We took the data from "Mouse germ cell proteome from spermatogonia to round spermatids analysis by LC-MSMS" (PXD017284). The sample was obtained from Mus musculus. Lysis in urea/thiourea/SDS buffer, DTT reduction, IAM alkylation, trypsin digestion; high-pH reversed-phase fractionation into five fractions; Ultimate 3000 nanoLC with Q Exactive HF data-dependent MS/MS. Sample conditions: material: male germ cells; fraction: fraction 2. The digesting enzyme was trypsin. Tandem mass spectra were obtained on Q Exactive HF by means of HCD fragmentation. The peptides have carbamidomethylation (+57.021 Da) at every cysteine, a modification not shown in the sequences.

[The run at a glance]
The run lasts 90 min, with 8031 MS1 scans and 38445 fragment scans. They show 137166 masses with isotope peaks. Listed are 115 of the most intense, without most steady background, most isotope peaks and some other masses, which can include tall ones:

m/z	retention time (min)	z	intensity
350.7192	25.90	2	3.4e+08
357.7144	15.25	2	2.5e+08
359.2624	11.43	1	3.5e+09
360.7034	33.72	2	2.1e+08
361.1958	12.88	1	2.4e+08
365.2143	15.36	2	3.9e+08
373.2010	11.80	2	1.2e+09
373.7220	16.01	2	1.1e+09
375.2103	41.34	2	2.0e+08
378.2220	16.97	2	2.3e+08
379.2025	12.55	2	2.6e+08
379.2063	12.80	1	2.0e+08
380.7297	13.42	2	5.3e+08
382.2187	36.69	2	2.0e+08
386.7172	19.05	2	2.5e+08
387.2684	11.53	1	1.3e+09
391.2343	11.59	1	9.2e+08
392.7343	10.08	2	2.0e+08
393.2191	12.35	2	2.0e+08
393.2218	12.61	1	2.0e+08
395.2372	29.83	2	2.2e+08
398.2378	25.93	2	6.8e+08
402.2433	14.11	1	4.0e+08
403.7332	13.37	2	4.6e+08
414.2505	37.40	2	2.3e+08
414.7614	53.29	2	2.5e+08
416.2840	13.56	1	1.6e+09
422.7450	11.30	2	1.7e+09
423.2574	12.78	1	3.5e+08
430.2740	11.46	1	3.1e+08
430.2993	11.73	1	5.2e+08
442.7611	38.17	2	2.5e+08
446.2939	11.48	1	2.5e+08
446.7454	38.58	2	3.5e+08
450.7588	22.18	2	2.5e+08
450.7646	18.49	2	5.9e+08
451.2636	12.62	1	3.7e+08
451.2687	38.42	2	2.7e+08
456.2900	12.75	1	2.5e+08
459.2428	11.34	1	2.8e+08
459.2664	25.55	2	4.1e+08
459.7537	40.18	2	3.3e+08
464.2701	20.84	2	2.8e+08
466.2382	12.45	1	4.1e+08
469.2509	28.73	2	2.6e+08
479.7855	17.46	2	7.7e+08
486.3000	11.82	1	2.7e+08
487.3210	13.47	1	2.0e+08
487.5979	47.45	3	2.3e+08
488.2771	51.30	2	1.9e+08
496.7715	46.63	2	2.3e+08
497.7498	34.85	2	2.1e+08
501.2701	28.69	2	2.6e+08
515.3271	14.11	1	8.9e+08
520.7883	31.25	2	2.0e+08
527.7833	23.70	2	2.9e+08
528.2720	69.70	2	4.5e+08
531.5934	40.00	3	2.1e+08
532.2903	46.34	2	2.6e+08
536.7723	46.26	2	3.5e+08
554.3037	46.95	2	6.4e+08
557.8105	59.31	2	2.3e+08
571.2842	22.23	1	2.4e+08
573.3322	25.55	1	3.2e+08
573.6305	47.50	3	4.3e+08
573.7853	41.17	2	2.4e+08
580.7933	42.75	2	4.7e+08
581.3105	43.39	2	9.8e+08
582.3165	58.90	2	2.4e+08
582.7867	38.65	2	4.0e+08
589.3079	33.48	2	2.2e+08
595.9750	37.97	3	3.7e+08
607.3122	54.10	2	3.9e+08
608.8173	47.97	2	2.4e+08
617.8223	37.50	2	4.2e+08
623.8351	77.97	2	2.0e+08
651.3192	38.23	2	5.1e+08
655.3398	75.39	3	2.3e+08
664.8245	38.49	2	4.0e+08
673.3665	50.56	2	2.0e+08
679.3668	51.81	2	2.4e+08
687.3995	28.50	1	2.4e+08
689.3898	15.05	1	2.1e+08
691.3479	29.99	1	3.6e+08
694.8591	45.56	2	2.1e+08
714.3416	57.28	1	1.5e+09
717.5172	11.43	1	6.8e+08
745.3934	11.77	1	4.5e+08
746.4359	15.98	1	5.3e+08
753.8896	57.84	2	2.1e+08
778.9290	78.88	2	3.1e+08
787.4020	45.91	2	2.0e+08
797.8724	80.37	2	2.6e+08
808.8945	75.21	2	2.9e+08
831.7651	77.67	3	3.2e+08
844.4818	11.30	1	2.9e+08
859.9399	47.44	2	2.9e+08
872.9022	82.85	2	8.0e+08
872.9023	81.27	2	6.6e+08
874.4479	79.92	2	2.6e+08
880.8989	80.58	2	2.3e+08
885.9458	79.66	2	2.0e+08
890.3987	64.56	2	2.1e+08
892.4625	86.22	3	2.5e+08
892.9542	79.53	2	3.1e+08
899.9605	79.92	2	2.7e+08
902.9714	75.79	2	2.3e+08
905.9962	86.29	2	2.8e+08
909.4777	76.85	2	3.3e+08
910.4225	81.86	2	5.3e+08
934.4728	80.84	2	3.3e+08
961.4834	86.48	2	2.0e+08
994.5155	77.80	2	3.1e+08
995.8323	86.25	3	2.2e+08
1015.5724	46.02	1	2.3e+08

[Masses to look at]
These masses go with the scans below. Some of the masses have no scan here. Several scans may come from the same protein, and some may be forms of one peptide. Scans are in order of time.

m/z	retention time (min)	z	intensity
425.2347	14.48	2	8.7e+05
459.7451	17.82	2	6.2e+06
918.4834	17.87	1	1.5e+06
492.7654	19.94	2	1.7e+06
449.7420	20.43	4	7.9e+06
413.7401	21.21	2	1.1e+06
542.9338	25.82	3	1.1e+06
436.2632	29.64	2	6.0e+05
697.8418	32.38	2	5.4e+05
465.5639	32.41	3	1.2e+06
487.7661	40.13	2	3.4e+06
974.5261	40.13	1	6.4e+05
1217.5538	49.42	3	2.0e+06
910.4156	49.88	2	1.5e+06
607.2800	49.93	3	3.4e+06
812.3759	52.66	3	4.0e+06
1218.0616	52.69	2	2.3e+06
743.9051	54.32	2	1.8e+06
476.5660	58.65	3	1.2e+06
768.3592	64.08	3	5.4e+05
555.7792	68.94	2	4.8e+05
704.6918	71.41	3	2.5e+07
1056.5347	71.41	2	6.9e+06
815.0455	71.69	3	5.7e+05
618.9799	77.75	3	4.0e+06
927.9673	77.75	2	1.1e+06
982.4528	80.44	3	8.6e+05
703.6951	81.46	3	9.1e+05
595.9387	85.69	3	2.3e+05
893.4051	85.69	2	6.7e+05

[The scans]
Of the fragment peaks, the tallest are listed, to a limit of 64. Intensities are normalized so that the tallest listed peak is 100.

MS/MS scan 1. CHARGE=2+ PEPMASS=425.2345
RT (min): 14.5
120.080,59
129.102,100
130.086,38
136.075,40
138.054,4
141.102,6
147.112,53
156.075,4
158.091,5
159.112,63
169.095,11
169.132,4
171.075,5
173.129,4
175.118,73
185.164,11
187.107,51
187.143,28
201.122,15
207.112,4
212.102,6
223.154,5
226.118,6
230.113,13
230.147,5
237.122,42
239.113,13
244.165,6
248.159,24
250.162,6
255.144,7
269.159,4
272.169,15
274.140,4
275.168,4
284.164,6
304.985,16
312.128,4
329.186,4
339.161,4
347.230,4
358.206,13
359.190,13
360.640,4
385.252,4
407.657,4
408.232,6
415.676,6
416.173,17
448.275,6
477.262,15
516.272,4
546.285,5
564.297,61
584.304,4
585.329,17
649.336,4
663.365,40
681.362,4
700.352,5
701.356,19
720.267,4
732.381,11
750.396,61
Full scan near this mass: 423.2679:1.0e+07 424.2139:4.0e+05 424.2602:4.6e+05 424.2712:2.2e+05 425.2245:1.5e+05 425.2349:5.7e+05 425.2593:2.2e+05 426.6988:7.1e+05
Rank 1: VSVSTQTK, 0.99
What each peak is: y1 at 147.112 | y2 at 248.159 | y4 at 477.262 | y5 at 564.297 | y6 at 663.365 | y7 at 750.396 | b2 at 187.107 | y1-18 at 129.102 | y1-17 at 130.086 | y2-18 at 230.147 | y3-18 at 358.206 | y3-17 at 359.190 | y5-18 at 546.285 | y5-17(2+) at 274.140 | y7-18 at 732.381 | b2-18 at 169.095 | b6-18 at 584.304 | a2 at 159.112 | TQ-18 internal at 212.102 | TQ internal at 230.113

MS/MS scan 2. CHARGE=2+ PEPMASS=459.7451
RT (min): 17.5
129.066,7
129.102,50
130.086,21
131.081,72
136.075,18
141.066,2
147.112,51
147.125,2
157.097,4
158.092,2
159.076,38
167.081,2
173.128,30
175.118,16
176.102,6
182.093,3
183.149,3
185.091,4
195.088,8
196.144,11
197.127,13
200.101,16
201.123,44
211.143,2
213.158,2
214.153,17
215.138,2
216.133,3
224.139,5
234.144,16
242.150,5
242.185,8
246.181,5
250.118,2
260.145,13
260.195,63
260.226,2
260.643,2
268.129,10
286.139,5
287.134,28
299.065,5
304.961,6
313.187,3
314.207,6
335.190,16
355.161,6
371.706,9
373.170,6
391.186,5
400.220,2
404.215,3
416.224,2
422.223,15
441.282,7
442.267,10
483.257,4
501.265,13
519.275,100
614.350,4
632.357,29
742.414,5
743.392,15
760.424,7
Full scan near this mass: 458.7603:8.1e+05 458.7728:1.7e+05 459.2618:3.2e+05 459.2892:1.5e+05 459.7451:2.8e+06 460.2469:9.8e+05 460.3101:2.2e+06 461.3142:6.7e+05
Rank 1: SAQLPSTSK, 0.99
What each peak is: y1 at 147.112 | y2 at 234.144 | y3 at 335.190 | y4 at 422.223 | y5 at 519.275 | y6 at 632.357 | b2 at 159.076 | b3 at 287.134 | b4 at 400.220 | y1-18 at 129.102 | y1-17 at 130.086 | y2-18 at 216.133 | y4-18 at 404.215 | y5-18 at 501.265 | y6-18 at 614.350 | y7-17 at 743.392 | y7-18(2+) at 371.706 | b2-18 at 141.066 | a2 at 131.081 | PS-28 internal at 157.097 | PS-18 internal at 167.081 | LP-28 internal at 183.149 | PS internal at 185.091 | AQ internal at 200.101 | LP internal at 211.143 | QL-28 internal at 214.153 | QL internal at 242.150 | PST-18 internal at 268.129 | PST internal at 286.139 | AQL internal at 313.187 | PSTS internal at 373.170

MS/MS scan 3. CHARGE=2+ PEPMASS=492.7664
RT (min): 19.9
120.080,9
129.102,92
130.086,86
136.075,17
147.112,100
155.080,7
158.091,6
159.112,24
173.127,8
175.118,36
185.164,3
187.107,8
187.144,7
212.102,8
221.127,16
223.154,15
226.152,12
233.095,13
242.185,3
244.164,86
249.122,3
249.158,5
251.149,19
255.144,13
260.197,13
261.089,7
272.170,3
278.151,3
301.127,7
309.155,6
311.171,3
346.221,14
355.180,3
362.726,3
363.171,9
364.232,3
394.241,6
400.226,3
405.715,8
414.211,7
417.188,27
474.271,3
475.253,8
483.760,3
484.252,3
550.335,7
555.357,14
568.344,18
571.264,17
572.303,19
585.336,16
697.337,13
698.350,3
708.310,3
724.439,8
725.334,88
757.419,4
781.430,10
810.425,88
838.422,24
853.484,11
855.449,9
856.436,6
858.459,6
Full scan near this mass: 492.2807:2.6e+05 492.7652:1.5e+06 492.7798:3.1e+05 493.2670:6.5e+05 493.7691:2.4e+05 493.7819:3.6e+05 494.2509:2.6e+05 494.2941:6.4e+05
Rank 1: MERPGPGIK, 0.99
What each peak is: y1 at 147.112 | y2 at 260.197 | y6 at 568.344 | y7 at 724.439 | y7(2+) at 362.726 | y8 at 853.484 | b2 at 261.089 | b3 at 417.188 | b5 at 571.264 | b7 at 725.334 | b7(2+) at 363.171 | b8 at 838.422 | y1-18 at 129.102 | y1-17 at 130.086 | y2-18 at 242.185 | b7-17 at 708.310 | a2 at 233.095 | a7 at 697.337 | a8 at 810.425 | precursor-18(2+) at 483.760 | precursor-17(2+) at 484.252 | GPG internal at 212.102 | PGPG internal at 309.155

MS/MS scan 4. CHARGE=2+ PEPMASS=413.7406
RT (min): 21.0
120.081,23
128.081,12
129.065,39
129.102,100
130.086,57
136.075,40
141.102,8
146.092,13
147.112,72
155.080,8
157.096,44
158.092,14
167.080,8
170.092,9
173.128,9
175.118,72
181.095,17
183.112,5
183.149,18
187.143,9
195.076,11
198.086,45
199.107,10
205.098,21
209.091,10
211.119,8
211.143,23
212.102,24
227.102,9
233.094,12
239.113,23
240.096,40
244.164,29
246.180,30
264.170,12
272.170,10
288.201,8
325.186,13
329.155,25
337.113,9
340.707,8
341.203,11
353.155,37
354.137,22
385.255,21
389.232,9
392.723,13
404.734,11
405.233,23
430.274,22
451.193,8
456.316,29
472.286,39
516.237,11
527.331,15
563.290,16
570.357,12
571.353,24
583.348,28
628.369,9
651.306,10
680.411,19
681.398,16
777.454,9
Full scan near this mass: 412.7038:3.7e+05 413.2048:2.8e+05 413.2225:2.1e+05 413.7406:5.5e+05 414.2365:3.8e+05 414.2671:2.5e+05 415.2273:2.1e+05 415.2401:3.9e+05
Rank 1: QQNPLVK, 0.95
What each peak is: y1 at 147.112 | y2 at 246.180 | y4 at 456.316 | y5 at 570.357 | y1-18 at 129.102 | y1-17 at 130.086 | y6-17 at 681.398 | y6-17(2+) at 341.203 | b2-18 at 239.113 | b2-17 at 240.096 | b3-18 at 353.155 | b3-17 at 354.137 | b4-17 at 451.193 | b5-18 at 563.290 | precursor-18(2+) at 404.734 | precursor-17(2+) at 405.233 | NPL internal at 325.186

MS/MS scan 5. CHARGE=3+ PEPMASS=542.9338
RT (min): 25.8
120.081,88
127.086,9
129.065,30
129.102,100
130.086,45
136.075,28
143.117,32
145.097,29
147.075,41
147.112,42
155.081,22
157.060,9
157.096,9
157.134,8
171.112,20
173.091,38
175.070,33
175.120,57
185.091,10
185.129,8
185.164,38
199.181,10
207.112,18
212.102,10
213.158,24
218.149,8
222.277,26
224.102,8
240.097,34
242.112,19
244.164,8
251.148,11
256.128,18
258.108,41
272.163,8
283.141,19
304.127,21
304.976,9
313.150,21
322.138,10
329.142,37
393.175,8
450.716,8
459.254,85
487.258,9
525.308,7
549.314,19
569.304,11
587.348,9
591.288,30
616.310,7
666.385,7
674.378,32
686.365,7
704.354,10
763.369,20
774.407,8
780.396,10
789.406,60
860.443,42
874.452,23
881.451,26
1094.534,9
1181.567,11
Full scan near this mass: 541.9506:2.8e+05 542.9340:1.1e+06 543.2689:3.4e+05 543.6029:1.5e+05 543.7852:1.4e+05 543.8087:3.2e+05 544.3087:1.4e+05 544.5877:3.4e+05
Rank 1: SSTAVSSFAN(deam)SKPGSAK, 0.99
What each peak is: y1 at 147.112 | y2 at 218.149 | y5 at 459.254 | y6 at 587.348 | y7 at 674.378 | y8 at 789.406 | y9 at 860.443 | y11 at 1094.534 | y12 at 1181.567 | y12(2+) at 591.288 | b2 at 175.070 | y1-18 at 129.102 | y1-17 at 130.086 | y4-17(2+) at 173.091 | b2-18 at 157.060 | b3-18 at 258.108 | b4-18 at 329.142 | a2 at 147.075 | PG-28 internal at 127.086 | AV-28 internal at 143.117 | PG internal at 155.081 | AV internal at 171.112 | PGS-18 internal at 224.102 | PGS internal at 242.112 | SSF-18 internal at 304.127 | PGSA internal at 313.150 | SSF internal at 322.138 | SSFA internal at 393.175 | imm(F) at 120.081

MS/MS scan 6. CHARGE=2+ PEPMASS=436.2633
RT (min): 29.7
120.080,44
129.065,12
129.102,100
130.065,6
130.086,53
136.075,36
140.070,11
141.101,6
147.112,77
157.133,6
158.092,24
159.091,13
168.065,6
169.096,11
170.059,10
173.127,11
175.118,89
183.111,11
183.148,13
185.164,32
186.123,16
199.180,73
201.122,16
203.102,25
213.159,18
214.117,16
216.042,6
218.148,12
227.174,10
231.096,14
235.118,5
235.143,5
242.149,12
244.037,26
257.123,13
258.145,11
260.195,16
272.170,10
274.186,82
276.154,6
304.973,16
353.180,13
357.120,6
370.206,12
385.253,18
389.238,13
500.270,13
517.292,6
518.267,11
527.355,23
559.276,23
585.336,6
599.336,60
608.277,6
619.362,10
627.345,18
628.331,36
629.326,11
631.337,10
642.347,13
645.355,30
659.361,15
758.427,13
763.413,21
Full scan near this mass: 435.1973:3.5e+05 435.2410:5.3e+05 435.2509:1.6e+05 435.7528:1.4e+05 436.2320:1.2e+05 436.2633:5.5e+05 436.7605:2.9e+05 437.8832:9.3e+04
Rank 1: LIQQLEK, 0.95
What each peak is: y1 at 147.112 | y2 at 276.154 | y3 at 389.238 | y4 at 517.292 | y5 at 645.355 | b2 at 227.174 | y1-18 at 129.102 | y1-17 at 130.086 | y2-18 at 258.145 | y4-17 at 500.270 | y5-18 at 627.345 | y5-17 at 628.331 | a2 at 199.180 | IQQ internal at 370.206

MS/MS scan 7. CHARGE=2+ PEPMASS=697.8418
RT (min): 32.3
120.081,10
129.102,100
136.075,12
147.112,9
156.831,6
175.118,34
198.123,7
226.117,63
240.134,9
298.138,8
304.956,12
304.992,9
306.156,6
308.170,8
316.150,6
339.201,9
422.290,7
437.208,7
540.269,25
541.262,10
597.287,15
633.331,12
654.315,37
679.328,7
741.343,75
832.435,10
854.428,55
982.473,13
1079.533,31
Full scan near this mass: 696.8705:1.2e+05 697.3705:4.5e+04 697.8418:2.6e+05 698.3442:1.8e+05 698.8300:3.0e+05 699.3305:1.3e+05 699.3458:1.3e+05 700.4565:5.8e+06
Rank 1: LSDPQLSGPGHMR, 0.99
What each peak is: y1 at 175.118 | y2 at 306.156 | y5 at 597.287 | y6 at 654.315 | y7 at 741.343 | y8 at 854.428 | y9 at 982.473 | y10 at 1079.533 | y10(2+) at 540.269 | b3 at 316.150 | b5 at 541.262 | b3-18 at 298.138 | PQ-28 internal at 198.123 | PQ internal at 226.117 | PQL internal at 339.201

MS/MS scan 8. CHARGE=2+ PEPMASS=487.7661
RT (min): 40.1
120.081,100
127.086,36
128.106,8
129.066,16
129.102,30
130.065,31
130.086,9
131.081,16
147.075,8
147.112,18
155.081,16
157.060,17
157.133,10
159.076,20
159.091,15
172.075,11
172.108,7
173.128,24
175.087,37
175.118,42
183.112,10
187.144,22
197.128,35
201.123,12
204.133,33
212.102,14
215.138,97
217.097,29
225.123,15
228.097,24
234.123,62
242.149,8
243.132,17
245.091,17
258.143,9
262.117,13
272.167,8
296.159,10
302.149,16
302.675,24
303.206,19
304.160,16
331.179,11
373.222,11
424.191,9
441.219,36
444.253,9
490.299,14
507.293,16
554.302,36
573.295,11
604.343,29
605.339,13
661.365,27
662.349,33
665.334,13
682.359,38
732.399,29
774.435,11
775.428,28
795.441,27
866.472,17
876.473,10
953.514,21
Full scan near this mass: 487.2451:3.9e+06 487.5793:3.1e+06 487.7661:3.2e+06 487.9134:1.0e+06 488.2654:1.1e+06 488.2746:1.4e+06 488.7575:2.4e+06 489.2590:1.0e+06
Rank 1: ELAGPGFVGK, 0.99
What each peak is: y1 at 147.112 | y2 at 204.133 | y5 at 507.293 | y6 at 604.343 | y6(2+) at 302.675 | y7 at 661.365 | y8 at 732.399 | b2 at 243.132 | y1-18 at 129.102 | y1-17 at 130.086 | b2-18 at 225.123 | b3-18 at 296.159 | a2 at 215.138 | GPG internal at 212.102 | LAG internal at 242.149 | PGF internal at 302.149 | imm(F) at 120.081
Likely interfering peptide: VTLGDTLTR/2 at m/z 488.27, with y1 at 175.118 | b2 at 201.123 | y4 at 490.299 | y6 at 662.349 | y7 at 775.428 | y8 at 876.473

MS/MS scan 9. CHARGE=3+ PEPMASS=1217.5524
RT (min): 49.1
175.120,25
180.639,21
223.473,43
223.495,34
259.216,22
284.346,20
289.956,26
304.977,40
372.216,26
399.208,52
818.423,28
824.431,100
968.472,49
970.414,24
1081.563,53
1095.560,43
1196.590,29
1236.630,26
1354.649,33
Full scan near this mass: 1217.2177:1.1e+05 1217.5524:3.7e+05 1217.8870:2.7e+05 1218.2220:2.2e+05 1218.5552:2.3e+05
Rank 1: ACTN(deam)GSGSLGSTTPASSGTATAATNASADLGSPSLQHSR as its M+1 isotope, 0.50 / ACTNGSGSLGSTTPASSGTATAATN(deam)ASADLGSPSLQHSR as its M+1 isotope, 0.05
What each peak is under the best match: y1 at 175.120 | y3 at 399.208 | y7 at 824.431 | y9 at 968.472 | y10 at 1081.563 | y11 at 1196.590 | y13 at 1354.649

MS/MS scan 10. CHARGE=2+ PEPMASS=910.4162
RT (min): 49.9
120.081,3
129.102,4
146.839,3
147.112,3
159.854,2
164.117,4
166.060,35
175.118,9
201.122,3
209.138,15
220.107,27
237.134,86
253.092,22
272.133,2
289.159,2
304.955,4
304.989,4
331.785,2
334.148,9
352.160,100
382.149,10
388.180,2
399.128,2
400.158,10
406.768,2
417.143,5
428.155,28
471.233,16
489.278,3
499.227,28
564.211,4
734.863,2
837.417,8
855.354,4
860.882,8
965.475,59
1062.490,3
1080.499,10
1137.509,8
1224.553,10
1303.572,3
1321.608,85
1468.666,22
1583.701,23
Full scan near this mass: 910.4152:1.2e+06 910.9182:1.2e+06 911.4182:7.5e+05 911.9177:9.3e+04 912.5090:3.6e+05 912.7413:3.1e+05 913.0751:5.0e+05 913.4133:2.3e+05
Rank 1: VHDFPSGN(deam)GAGGSFSLNR, 0.99
What each peak is: y1 at 175.118 | y2 at 289.159 | y4 at 489.278 | y8 at 837.417 | y10 at 965.475 | y11 at 1080.499 | y13 at 1224.553 | y14 at 1321.608 | y15 at 1468.666 | y16 at 1583.701 | y17(2+) at 860.882 | b2 at 237.134 | b3 at 352.160 | b4 at 499.227 | b8 at 855.354 | y2-17 at 272.133 | y11-18 at 1062.490 | b3-18 at 334.148 | a2 at 209.138 | a4 at 471.233 | SL internal at 201.122 | HD internal at 253.092 | HDF internal at 400.158 | imm(F) at 120.081

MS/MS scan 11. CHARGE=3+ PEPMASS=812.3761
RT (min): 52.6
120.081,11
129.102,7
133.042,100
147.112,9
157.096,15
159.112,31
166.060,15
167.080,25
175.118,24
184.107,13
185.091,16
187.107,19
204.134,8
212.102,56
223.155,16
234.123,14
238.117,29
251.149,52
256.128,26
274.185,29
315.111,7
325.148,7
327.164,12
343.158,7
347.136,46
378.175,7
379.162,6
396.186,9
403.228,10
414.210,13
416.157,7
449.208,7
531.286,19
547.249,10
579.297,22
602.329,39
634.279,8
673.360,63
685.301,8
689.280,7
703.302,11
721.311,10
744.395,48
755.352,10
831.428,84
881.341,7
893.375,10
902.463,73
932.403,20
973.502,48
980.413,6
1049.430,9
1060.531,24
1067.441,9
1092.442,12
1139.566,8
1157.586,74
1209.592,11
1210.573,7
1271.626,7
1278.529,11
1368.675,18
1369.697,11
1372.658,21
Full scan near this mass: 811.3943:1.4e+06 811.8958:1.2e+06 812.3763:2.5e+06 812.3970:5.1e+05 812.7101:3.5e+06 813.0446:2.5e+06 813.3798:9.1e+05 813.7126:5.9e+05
Rank 1: SVCPGTSGFSSPNPSAASAAAQEVR, 0.99
What each peak is: y1 at 175.118 | y2 at 274.185 | y3 at 403.228 | y4 at 531.286 | y6 at 673.360 | y7 at 744.395 | y8 at 831.428 | y9 at 902.463 | y10 at 973.502 | y11 at 1060.531 | y12 at 1157.586 | y12(2+) at 579.297 | y13 at 1271.626 | y14 at 1368.675 | b2 at 187.107 | b3 at 347.136 | b9 at 893.375 | b10 at 980.413 | b11 at 1067.441 | b13 at 1278.529 | y12-18 at 1139.566 | b11-18 at 1049.430 | a2 at 159.112 | SP-28 internal at 157.096 | SP-18 internal at 167.080 | PN-28 internal at 184.107 | SP internal at 185.091 | PN internal at 212.102 | PGT-18 internal at 238.117 | PGT internal at 256.128 | CPG internal at 315.111 | PSAA internal at 327.164 | PGTS internal at 343.158 | SGFS internal at 379.162 | SPNP internal at 396.186 | CPGT internal at 416.157 | PGTSGF internal at 547.249 | imm(F) at 120.081 | imm(C(cam)) at 133.042

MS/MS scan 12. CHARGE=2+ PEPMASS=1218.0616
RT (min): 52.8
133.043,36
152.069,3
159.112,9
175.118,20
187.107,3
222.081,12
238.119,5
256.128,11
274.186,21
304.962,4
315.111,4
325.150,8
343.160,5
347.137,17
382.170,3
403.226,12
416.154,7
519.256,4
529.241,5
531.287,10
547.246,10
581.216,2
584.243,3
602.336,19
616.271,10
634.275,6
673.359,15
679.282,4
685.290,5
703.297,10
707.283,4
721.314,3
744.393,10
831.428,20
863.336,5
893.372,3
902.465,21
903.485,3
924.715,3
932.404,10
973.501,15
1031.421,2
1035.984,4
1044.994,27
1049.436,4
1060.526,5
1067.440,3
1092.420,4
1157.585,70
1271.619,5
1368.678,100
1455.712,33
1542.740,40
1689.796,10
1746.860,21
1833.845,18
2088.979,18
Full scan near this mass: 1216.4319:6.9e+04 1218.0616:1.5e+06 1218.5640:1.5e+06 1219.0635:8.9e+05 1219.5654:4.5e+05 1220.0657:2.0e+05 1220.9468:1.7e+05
Same neutral mass as scan 11, in a different charge state and at about the same time. Recurring here: that scan's y7, y8, y9, y10, y11, y12, y13 and y14.
Rank 1: SVCPGTSGFSSPNPSAASAAAQEVR, 0.99
What each peak is: y1 at 175.118 | y2 at 274.186 | y3 at 403.226 | y4 at 531.287 | y6 at 673.359 | y7 at 744.393 | y8 at 831.428 | y9 at 902.465 | y10 at 973.501 | y11 at 1060.526 | y12 at 1157.585 | y13 at 1271.619 | y14 at 1368.678 | y15 at 1455.712 | y16 at 1542.740 | y17 at 1689.796 | y19 at 1833.845 | y22 at 2088.979 | y22(2+) at 1044.994 | b2 at 187.107 | b3 at 347.137 | b9 at 893.372 | b11 at 1067.440 | y22-18(2+) at 1035.984 | b6-18 at 584.243 | b11-18 at 1049.436 | a2 at 159.112 | PGT-18 internal at 238.119 | PGT internal at 256.128 | CPG internal at 315.111 | PGTS internal at 343.160 | CPGT internal at 416.154 | PGTSGF internal at 547.246 | imm(C(cam)) at 133.043

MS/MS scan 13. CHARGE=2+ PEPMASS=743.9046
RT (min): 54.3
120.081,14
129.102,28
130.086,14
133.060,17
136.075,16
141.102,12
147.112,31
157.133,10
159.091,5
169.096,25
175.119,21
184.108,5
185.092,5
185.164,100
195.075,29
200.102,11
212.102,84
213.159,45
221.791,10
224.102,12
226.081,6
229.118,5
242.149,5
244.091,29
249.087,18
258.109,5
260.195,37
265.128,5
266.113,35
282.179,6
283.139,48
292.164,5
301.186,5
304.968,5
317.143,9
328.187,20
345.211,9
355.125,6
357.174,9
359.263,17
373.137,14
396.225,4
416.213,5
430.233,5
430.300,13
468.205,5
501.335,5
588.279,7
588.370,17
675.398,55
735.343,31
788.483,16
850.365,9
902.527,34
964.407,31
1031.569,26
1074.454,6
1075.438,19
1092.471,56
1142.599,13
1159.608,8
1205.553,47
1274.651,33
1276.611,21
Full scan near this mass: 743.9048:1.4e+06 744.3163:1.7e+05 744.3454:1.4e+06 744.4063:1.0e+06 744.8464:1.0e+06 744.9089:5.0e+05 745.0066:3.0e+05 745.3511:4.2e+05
Rank 1: VLDQENLSSAAVLK, 0.99
What each peak is: y1 at 147.112 | y2 at 260.195 | y3 at 359.263 | y4 at 430.300 | y5 at 501.335 | y6 at 588.370 | y7 at 675.398 | y8 at 788.483 | y9 at 902.527 | y10 at 1031.569 | y12 at 1274.651 | b2 at 213.159 | b3 at 328.187 | y1-18 at 129.102 | y1-17 at 130.086 | y11-17 at 1142.599 | a2 at 185.164 | AAV internal at 242.149 | SSAA internal at 317.143 | DQE-18 internal at 355.125 | LDQ internal at 357.174 | DQE internal at 373.137
Likely interfering peptide: NPAIQNDFSYYR/2 at m/z 744.35, with y1 at 175.119 | b2 at 212.102 | b3 at 283.139 | b4 at 396.225 | y4 at 588.279 | y5 at 735.343 | y6 at 850.365 | y7 at 964.407 | y8 at 1092.471 | y9 at 1205.553

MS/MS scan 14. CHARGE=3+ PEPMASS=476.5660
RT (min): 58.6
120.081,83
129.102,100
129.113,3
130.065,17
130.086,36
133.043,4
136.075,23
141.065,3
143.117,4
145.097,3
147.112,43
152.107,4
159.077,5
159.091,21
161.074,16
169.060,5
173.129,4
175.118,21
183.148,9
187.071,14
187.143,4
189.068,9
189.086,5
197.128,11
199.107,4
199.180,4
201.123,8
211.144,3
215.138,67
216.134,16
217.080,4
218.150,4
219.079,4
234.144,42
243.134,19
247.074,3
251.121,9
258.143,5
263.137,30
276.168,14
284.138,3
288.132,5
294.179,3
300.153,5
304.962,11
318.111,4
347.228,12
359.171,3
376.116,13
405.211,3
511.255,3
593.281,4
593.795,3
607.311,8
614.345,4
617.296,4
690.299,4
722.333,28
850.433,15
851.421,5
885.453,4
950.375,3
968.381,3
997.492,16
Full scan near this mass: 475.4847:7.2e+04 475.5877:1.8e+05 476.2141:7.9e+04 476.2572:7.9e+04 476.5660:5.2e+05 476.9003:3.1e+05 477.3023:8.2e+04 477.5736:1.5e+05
Rank 1: LEGMFKDMELSK, 0.99
What each peak is: y1 at 147.112 | y2 at 234.144 | y3 at 347.228 | y5 at 607.311 | y6 at 722.333 | y7 at 850.433 | y8 at 997.492 | y10(2+) at 593.281 | b2 at 243.134 | b3 at 300.153 | y1-18 at 129.102 | y1-17 at 130.086 | y2-18 at 216.134 | a2 at 215.138 | EG-28 internal at 159.077 | GM-28 internal at 161.074 | EG-18 internal at 169.060 | LS-28 internal at 173.129 | EG internal at 187.071 | GM internal at 189.068 | LS internal at 201.123 | DM-28 internal at 219.079 | DM internal at 247.074 | FK internal at 276.168 | EGM internal at 318.111 | DME internal at 376.116 | imm(F) at 120.081

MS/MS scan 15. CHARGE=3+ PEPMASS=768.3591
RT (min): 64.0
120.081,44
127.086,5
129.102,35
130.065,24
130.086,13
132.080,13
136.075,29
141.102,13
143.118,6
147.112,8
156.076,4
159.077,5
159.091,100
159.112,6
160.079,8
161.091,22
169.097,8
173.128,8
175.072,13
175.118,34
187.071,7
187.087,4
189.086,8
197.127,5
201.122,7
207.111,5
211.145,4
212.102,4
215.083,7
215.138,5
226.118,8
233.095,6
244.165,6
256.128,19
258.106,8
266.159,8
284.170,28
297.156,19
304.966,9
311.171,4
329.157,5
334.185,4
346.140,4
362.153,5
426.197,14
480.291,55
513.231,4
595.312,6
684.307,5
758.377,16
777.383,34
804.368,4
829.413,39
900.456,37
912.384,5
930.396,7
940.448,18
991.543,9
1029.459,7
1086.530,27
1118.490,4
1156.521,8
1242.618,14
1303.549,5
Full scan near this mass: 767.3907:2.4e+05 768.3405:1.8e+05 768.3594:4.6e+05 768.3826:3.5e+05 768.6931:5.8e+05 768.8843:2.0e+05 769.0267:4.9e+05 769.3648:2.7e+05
Rank 1: TSPAQESCTVGVWAAYDPVHK, 0.99
What each peak is: y1 at 147.112 | y2 at 284.170 | y4 at 480.291 | y5 at 595.312 | y6 at 758.377 | y7 at 829.413 | y8 at 900.456 | y9 at 1086.530 | y11 at 1242.618 | b2 at 189.086 | y1-18 at 129.102 | y1-17 at 130.086 | y2-18 at 266.159 | a2 at 161.091 | PA-28 internal at 141.102 | PA internal at 169.097 | TV-28 internal at 173.128 | PV internal at 197.127 | TV internal at 201.122 | SPA internal at 256.128 | QE internal at 258.106 | PAQ internal at 297.156 | WAA internal at 329.157 | PVH internal at 334.185 | PAQE internal at 426.197 | PAQES internal at 513.231 | imm(Y) at 136.075 | imm(W) at 159.091

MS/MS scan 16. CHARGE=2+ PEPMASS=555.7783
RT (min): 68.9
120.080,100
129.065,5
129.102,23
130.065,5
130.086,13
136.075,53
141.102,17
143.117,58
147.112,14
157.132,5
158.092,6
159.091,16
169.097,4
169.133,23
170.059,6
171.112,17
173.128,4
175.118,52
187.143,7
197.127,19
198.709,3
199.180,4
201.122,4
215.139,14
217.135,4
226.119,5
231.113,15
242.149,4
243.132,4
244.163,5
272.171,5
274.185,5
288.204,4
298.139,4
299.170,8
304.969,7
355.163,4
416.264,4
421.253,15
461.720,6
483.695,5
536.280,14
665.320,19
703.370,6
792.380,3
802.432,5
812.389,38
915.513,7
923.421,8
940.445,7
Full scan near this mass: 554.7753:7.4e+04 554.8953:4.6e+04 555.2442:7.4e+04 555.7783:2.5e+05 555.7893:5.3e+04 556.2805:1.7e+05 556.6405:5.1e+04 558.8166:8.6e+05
Rank 1: GIQFEDFVR, 0.99
What each peak is: y1 at 175.118 | y2 at 274.185 | y3 at 421.253 | y4 at 536.280 | y5 at 665.320 | y6 at 812.389 | y7 at 940.445 | b2 at 171.112 | b3 at 299.170 | y1-17 at 158.092 | y7-17 at 923.421 | y7-18(2+) at 461.720 | a2 at 143.117 | IQ internal at 242.149 | imm(F) at 120.080

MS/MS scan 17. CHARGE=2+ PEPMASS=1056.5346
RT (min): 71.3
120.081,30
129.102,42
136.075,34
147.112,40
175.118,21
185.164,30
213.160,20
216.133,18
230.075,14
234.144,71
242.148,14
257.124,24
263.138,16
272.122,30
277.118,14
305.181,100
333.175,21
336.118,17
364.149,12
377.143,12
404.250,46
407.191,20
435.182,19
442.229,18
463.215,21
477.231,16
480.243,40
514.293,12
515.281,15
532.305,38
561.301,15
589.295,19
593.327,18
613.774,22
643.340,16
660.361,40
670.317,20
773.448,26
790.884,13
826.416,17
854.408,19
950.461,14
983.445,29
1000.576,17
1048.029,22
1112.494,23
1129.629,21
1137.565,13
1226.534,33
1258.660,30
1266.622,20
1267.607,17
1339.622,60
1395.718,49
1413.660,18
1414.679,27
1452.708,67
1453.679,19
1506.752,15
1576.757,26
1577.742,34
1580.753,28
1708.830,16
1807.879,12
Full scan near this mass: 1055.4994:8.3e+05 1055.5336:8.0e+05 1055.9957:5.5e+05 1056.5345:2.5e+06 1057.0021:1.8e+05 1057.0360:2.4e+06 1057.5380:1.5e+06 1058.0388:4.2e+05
Rank 1: LVDNFQHEENLLQQVASK, 0.99
What each peak is: y1 at 147.112 | y2 at 234.144 | y3 at 305.181 | y4 at 404.250 | y5 at 532.305 | y6 at 660.361 | y7 at 773.448 | y9 at 1000.576 | y10 at 1129.629 | y11 at 1258.660 | y12 at 1395.718 | y16(2+) at 950.461 | b2 at 213.160 | b4 at 442.229 | b5 at 589.295 | b7 at 854.408 | b8 at 983.445 | b9 at 1112.494 | b10 at 1226.534 | b10(2+) at 613.774 | b11 at 1339.622 | b11(2+) at 670.317 | b12 at 1452.708 | b13 at 1580.753 | b13(2+) at 790.884 | b14 at 1708.830 | b15 at 1807.879 | y1-18 at 129.102 | y2-18 at 216.133 | y5-18 at 514.293 | y5-17 at 515.281 | y6-17 at 643.340 | y13-17 at 1506.752 | a2 at 185.164 | a5 at 561.301 | a7 at 826.416 | precursor-17(2+) at 1048.029 | DN internal at 230.075 | LQ internal at 242.148 | QQ internal at 257.124 | DNF internal at 377.143 | imm(F) at 120.081

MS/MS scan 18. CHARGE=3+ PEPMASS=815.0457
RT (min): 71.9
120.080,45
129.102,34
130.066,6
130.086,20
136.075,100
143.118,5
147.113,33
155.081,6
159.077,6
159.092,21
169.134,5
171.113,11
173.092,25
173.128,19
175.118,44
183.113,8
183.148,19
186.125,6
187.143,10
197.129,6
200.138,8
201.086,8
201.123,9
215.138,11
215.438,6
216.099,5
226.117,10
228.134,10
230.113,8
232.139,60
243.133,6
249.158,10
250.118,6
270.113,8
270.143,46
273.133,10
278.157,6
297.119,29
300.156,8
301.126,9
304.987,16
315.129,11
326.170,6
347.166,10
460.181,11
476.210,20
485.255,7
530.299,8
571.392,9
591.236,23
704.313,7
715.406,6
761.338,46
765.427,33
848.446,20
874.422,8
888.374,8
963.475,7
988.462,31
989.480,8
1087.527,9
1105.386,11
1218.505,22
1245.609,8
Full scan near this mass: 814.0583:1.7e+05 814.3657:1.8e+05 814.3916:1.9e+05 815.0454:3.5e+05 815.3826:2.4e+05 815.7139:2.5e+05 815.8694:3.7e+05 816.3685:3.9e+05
Rank 1: EANYYGSLTQAGTVNLGLDEN(deam)GR, 0.99
What each peak is: y1 at 175.118 | y2 at 232.139 | y3 at 347.166 | y4 at 476.210 | y5 at 591.236 | y6 at 704.313 | y7 at 761.338 | y8 at 874.422 | y9 at 988.462 | y10 at 1087.527 | y12 at 1245.609 | b2 at 201.086 | b3 at 315.129 | b3-18 at 297.119 | b4-18 at 460.181 | a2 at 173.092 | LG-28 internal at 143.118 | GT internal at 159.077 | LG internal at 171.113 | SL-28 internal at 173.128 | SL-18 internal at 183.113 | LT-28 internal at 187.143 | LT-18 internal at 197.129 | NL-28 internal at 200.138 | SL internal at 201.123 | LT internal at 215.138 | NL internal at 228.134 | TQ internal at 230.113 | imm(Y) at 136.075

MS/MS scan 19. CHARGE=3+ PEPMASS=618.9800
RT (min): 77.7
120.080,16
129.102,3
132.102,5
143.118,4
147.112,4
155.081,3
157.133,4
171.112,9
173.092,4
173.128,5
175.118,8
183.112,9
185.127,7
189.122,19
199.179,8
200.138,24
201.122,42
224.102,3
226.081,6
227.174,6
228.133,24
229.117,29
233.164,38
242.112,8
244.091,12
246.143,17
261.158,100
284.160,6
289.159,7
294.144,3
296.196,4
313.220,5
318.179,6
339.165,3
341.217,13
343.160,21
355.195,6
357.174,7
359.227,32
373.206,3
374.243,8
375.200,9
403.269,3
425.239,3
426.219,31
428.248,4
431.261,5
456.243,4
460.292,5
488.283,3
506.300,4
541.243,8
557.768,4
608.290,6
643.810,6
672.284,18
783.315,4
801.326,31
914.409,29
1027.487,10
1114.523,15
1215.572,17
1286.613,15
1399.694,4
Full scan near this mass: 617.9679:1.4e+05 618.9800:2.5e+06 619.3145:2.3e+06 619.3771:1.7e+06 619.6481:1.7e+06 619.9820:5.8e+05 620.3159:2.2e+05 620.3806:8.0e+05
Rank 1: VENLLATSLLEMDHNR, 0.99
What each peak is: y1 at 175.118 | y2 at 289.159 | y3 at 426.219 | y4 at 541.243 | y5 at 672.284 | y6 at 801.326 | y7 at 914.409 | y8 at 1027.487 | y9 at 1114.523 | y9(2+) at 557.768 | y10 at 1215.572 | y10(2+) at 608.290 | y11 at 1286.613 | y11(2+) at 643.810 | y12 at 1399.694 | b2 at 229.117 | b3 at 343.160 | b4 at 456.243 | y6-18 at 783.315 | a2 at 201.122 | a4 at 428.248 | ENL-18 internal at 339.165 | NLL internal at 341.217 | ENL internal at 357.174 | LATS internal at 373.206

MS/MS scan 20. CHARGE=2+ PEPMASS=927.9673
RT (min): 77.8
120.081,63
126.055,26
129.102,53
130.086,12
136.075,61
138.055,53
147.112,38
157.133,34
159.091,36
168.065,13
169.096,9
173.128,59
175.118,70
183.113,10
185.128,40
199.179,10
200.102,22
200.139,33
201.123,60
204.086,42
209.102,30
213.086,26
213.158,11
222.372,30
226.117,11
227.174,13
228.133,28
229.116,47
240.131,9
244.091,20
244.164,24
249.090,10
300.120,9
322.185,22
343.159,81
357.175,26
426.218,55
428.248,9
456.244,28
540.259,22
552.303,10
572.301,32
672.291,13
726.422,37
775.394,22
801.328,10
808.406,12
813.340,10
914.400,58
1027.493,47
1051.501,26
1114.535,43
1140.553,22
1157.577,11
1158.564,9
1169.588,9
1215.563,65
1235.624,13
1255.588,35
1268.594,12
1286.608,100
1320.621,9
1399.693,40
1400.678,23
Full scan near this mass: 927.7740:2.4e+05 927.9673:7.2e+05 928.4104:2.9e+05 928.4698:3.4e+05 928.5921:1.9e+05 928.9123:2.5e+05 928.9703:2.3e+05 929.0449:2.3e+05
Same neutral mass as scan 19, in a different charge state and at about the same time. Shared peaks include that scan's y5, y6, y7, y8, y9, y10, y11 and y12.
Rank 1: VENLLATSLLEMDHNR, 0.99
What each peak is: y1 at 175.118 | y3 at 426.218 | y5 at 672.291 | y6 at 801.328 | y7 at 914.400 | y8 at 1027.493 | y9 at 1114.535 | y10 at 1215.563 | y11 at 1286.608 | y12 at 1399.693 | b2 at 229.116 | b3 at 343.159 | b4 at 456.244 | y11-18 at 1268.594 | b5-17 at 552.303 | a2 at 201.123 | a4 at 428.248 | ENL internal at 357.175

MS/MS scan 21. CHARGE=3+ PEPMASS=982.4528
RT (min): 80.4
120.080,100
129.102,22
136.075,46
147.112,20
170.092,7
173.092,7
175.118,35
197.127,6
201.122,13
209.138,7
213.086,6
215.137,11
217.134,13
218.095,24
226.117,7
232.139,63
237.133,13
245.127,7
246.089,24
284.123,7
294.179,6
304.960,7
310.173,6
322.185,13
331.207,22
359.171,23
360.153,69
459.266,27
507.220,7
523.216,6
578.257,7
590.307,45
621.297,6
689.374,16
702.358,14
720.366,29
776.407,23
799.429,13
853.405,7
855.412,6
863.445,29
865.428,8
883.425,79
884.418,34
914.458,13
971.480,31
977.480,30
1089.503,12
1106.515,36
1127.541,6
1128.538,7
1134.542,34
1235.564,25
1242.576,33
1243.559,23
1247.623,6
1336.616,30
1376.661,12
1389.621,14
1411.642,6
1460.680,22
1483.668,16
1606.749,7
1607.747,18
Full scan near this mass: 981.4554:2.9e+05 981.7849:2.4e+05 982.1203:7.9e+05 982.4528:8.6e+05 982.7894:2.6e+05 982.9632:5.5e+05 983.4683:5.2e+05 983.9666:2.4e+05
Rank 1: HVGPETVYPFDFAFTEENSSVMQVGR as its M+2 isotope, 0.99
What each peak is: y1 at 175.118 | y2 at 232.139 | y3 at 331.207 | y4 at 459.266 | y5 at 590.307 | y6 at 689.374 | y7 at 776.407 | y8 at 863.445 | y9 at 977.480 | y10 at 1106.515 | y11 at 1235.564 | y12 at 1336.616 | y13 at 1483.668 | b2 at 237.133 | b6 at 621.297 | b7 at 720.366 | b8 at 883.425 | b10 at 1127.541 | b11 at 1242.576 | b13 at 1460.680 | b14 at 1607.747 | y10-17 at 1089.503 | b7-18 at 702.358 | a2 at 209.138 | TV internal at 201.122 | PF-28 internal at 217.134 | PF internal at 245.127 | GPE internal at 284.123 | VMQ internal at 359.171 | PFD internal at 360.153 | PFDF internal at 507.220 | YPFD internal at 523.216 | PFDFA internal at 578.257 | imm(F) at 120.080 | imm(Y) at 136.075 | b10 13C at 1128.538

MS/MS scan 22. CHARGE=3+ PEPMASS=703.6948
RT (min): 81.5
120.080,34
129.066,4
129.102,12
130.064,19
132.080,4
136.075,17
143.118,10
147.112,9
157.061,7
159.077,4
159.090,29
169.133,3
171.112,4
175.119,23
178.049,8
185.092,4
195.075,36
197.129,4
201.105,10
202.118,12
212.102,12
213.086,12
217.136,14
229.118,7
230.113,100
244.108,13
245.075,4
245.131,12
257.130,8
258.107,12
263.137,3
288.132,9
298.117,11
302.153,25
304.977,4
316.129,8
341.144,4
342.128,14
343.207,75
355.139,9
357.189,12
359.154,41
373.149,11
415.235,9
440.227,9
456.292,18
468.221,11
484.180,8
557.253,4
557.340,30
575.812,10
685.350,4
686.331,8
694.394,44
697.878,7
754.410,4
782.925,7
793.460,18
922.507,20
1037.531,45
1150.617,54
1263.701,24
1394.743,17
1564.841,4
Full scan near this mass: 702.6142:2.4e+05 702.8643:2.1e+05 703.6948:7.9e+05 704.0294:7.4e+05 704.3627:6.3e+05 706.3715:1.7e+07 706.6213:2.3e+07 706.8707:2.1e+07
Rank 1: TQEWGLMILDEVHTIPAR, 0.99
What each peak is: y1 at 175.119 | y3 at 343.207 | y4 at 456.292 | y5 at 557.340 | y6 at 694.394 | y7 at 793.460 | y8 at 922.507 | y9 at 1037.531 | y10 at 1150.617 | y10(2+) at 575.812 | y11 at 1263.701 | y12 at 1394.743 | y12(2+) at 697.878 | y13(2+) at 754.410 | y14 at 1564.841 | y14(2+) at 782.925 | b2 at 230.113 | b3 at 359.154 | b2-18 at 212.102 | b2-17 at 213.086 | b3-18 at 341.144 | b3-17 at 342.128 | a2 at 202.118 | GL-28 internal at 143.118 | GL internal at 171.112 | LM-28 internal at 217.136 | LD internal at 229.118 | WG internal at 244.108 | DE internal at 245.075 | LM internal at 245.131 | QE internal at 258.107 | EW-28 internal at 288.132 | EW-18 internal at 298.117 | GLM internal at 302.153 | EW internal at 316.129 | EWG-18 internal at 355.139 | WGL internal at 357.189 | EWG internal at 373.149 | GLMI internal at 415.235 | imm(W) at 159.090

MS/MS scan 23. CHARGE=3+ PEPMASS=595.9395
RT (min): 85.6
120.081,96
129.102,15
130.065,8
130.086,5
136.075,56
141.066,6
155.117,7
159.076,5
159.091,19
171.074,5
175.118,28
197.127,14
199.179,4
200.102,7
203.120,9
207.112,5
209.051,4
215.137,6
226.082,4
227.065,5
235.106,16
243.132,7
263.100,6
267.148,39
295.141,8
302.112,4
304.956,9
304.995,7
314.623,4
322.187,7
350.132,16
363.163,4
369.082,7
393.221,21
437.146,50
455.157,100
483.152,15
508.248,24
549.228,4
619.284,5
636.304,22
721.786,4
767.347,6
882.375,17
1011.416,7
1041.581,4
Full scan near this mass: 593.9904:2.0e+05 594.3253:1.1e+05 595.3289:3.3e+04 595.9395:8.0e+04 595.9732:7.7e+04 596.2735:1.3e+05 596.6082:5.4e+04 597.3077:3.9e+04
Rank 1: ADYAQLLEDMQN(deam)AFR, 0.98
What each peak is: y1 at 175.118 | y2 at 322.187 | y3 at 393.221 | y4 at 508.248 | y5 at 636.304 | y6 at 767.347 | y7 at 882.375 | y8 at 1011.416 | b3 at 350.132 | b5 at 549.228 | y5-17 at 619.284 | a2 at 159.076 | AQ internal at 200.102 | YA-28 internal at 207.112 | LE-28 internal at 215.137 | YA internal at 235.106 | LE internal at 243.132 | YAQ internal at 363.163 | imm(F) at 120.081 | imm(Y) at 136.075

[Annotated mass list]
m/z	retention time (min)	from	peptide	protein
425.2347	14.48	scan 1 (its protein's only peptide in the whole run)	VSVSTQTK	Zmynd11 (rests on one peptide)
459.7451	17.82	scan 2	SAQLPSTSK	Trip12
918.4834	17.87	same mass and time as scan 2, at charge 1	SAQLPSTSK	Trip12
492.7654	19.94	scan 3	MERPGPGIK	Isyna1
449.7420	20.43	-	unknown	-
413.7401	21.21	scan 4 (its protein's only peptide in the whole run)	QQNPLVK	Dcp2 (rests on one peptide)
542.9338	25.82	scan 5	SSTAVSSFAN(deam)SKPGSAK	Cul4b
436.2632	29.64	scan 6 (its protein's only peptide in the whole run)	LIQQLEK	Cep152 (rests on one peptide)
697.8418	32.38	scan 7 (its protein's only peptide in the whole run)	LSDPQLSGPGHMR	Rere (rests on one peptide)
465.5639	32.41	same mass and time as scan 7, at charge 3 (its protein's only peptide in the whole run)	LSDPQLSGPGHMR	Rere (rests on one peptide)
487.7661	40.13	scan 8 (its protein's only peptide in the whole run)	ELAGPGFVGK	Fam222b (rests on one peptide)
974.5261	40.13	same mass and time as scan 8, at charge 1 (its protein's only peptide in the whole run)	ELAGPGFVGK	Fam222b (rests on one peptide)
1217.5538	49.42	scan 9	ACTN(deam)GSGSLGSTTPASSGTATAATNASADLGSPSLQHSR as its M+1 isotope (uncertain)	Trip12, if the peptide is right
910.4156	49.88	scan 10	VHDFPSGN(deam)GAGGSFSLNR	Trip12
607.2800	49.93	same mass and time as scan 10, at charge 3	VHDFPSGN(deam)GAGGSFSLNR	Trip12
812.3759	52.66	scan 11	SVCPGTSGFSSPNPSAASAAAQEVR	Cul4b
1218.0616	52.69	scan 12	SVCPGTSGFSSPNPSAASAAAQEVR	Cul4b
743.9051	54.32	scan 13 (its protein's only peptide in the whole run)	VLDQENLSSAAVLK	Afap1l2 (rests on one peptide)
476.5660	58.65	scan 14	LEGMFKDMELSK	Cul4b (or a close relative)
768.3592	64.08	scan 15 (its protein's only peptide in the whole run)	TSPAQESCTVGVWAAYDPVHK	Zfyve1 (rests on one peptide)
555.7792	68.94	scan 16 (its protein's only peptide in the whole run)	GIQFEDFVR	Chst10 (rests on one peptide)
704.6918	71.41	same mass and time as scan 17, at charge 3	LVDNFQHEENLLQQVASK	Trip12
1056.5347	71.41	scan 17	LVDNFQHEENLLQQVASK	Trip12
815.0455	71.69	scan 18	EANYYGSLTQAGTVNLGLDEN(deam)GR	Isyna1
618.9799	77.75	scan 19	VENLLATSLLEMDHNR	Arhgap5
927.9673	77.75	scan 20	VENLLATSLLEMDHNR	Arhgap5
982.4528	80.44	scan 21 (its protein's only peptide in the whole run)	HVGPETVYPFDFAFTEENSSVMQVGR as its M+2 isotope	Sgsh (rests on one peptide)
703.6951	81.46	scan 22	TQEWGLMILDEVHTIPAR	Ercc3
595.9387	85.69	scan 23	ADYAQLLEDMQN(deam)AFR	Atp6v1a
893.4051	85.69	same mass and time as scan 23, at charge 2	ADYAQLLEDMQN(deam)AFR	Atp6v1a

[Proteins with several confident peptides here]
- Scans 2, 10 and 17: 3 peptides of E3 ubiquitin-protein ligase TRIP12 (Trip12, G5E870). These scans cover residues 124-132, 635-652 and 1269-1286 of its 2025 residues. Scan 9 may belong here too.
- Scans 3 and 18: 2 peptides of Inositol-3-phosphate synthase 1 (Isyna1, Q9JHU9). These scans cover residues 95-117 and 508-516 of its 557 residues.
- Scans 5, 11, 12 and 14: 3 peptides of Cullin-4B (Cul4b, A2A432). These scans cover residues 72-96, 236-252 and 702-713 of its 970 residues. 1 of the peptides could also come from a close relative.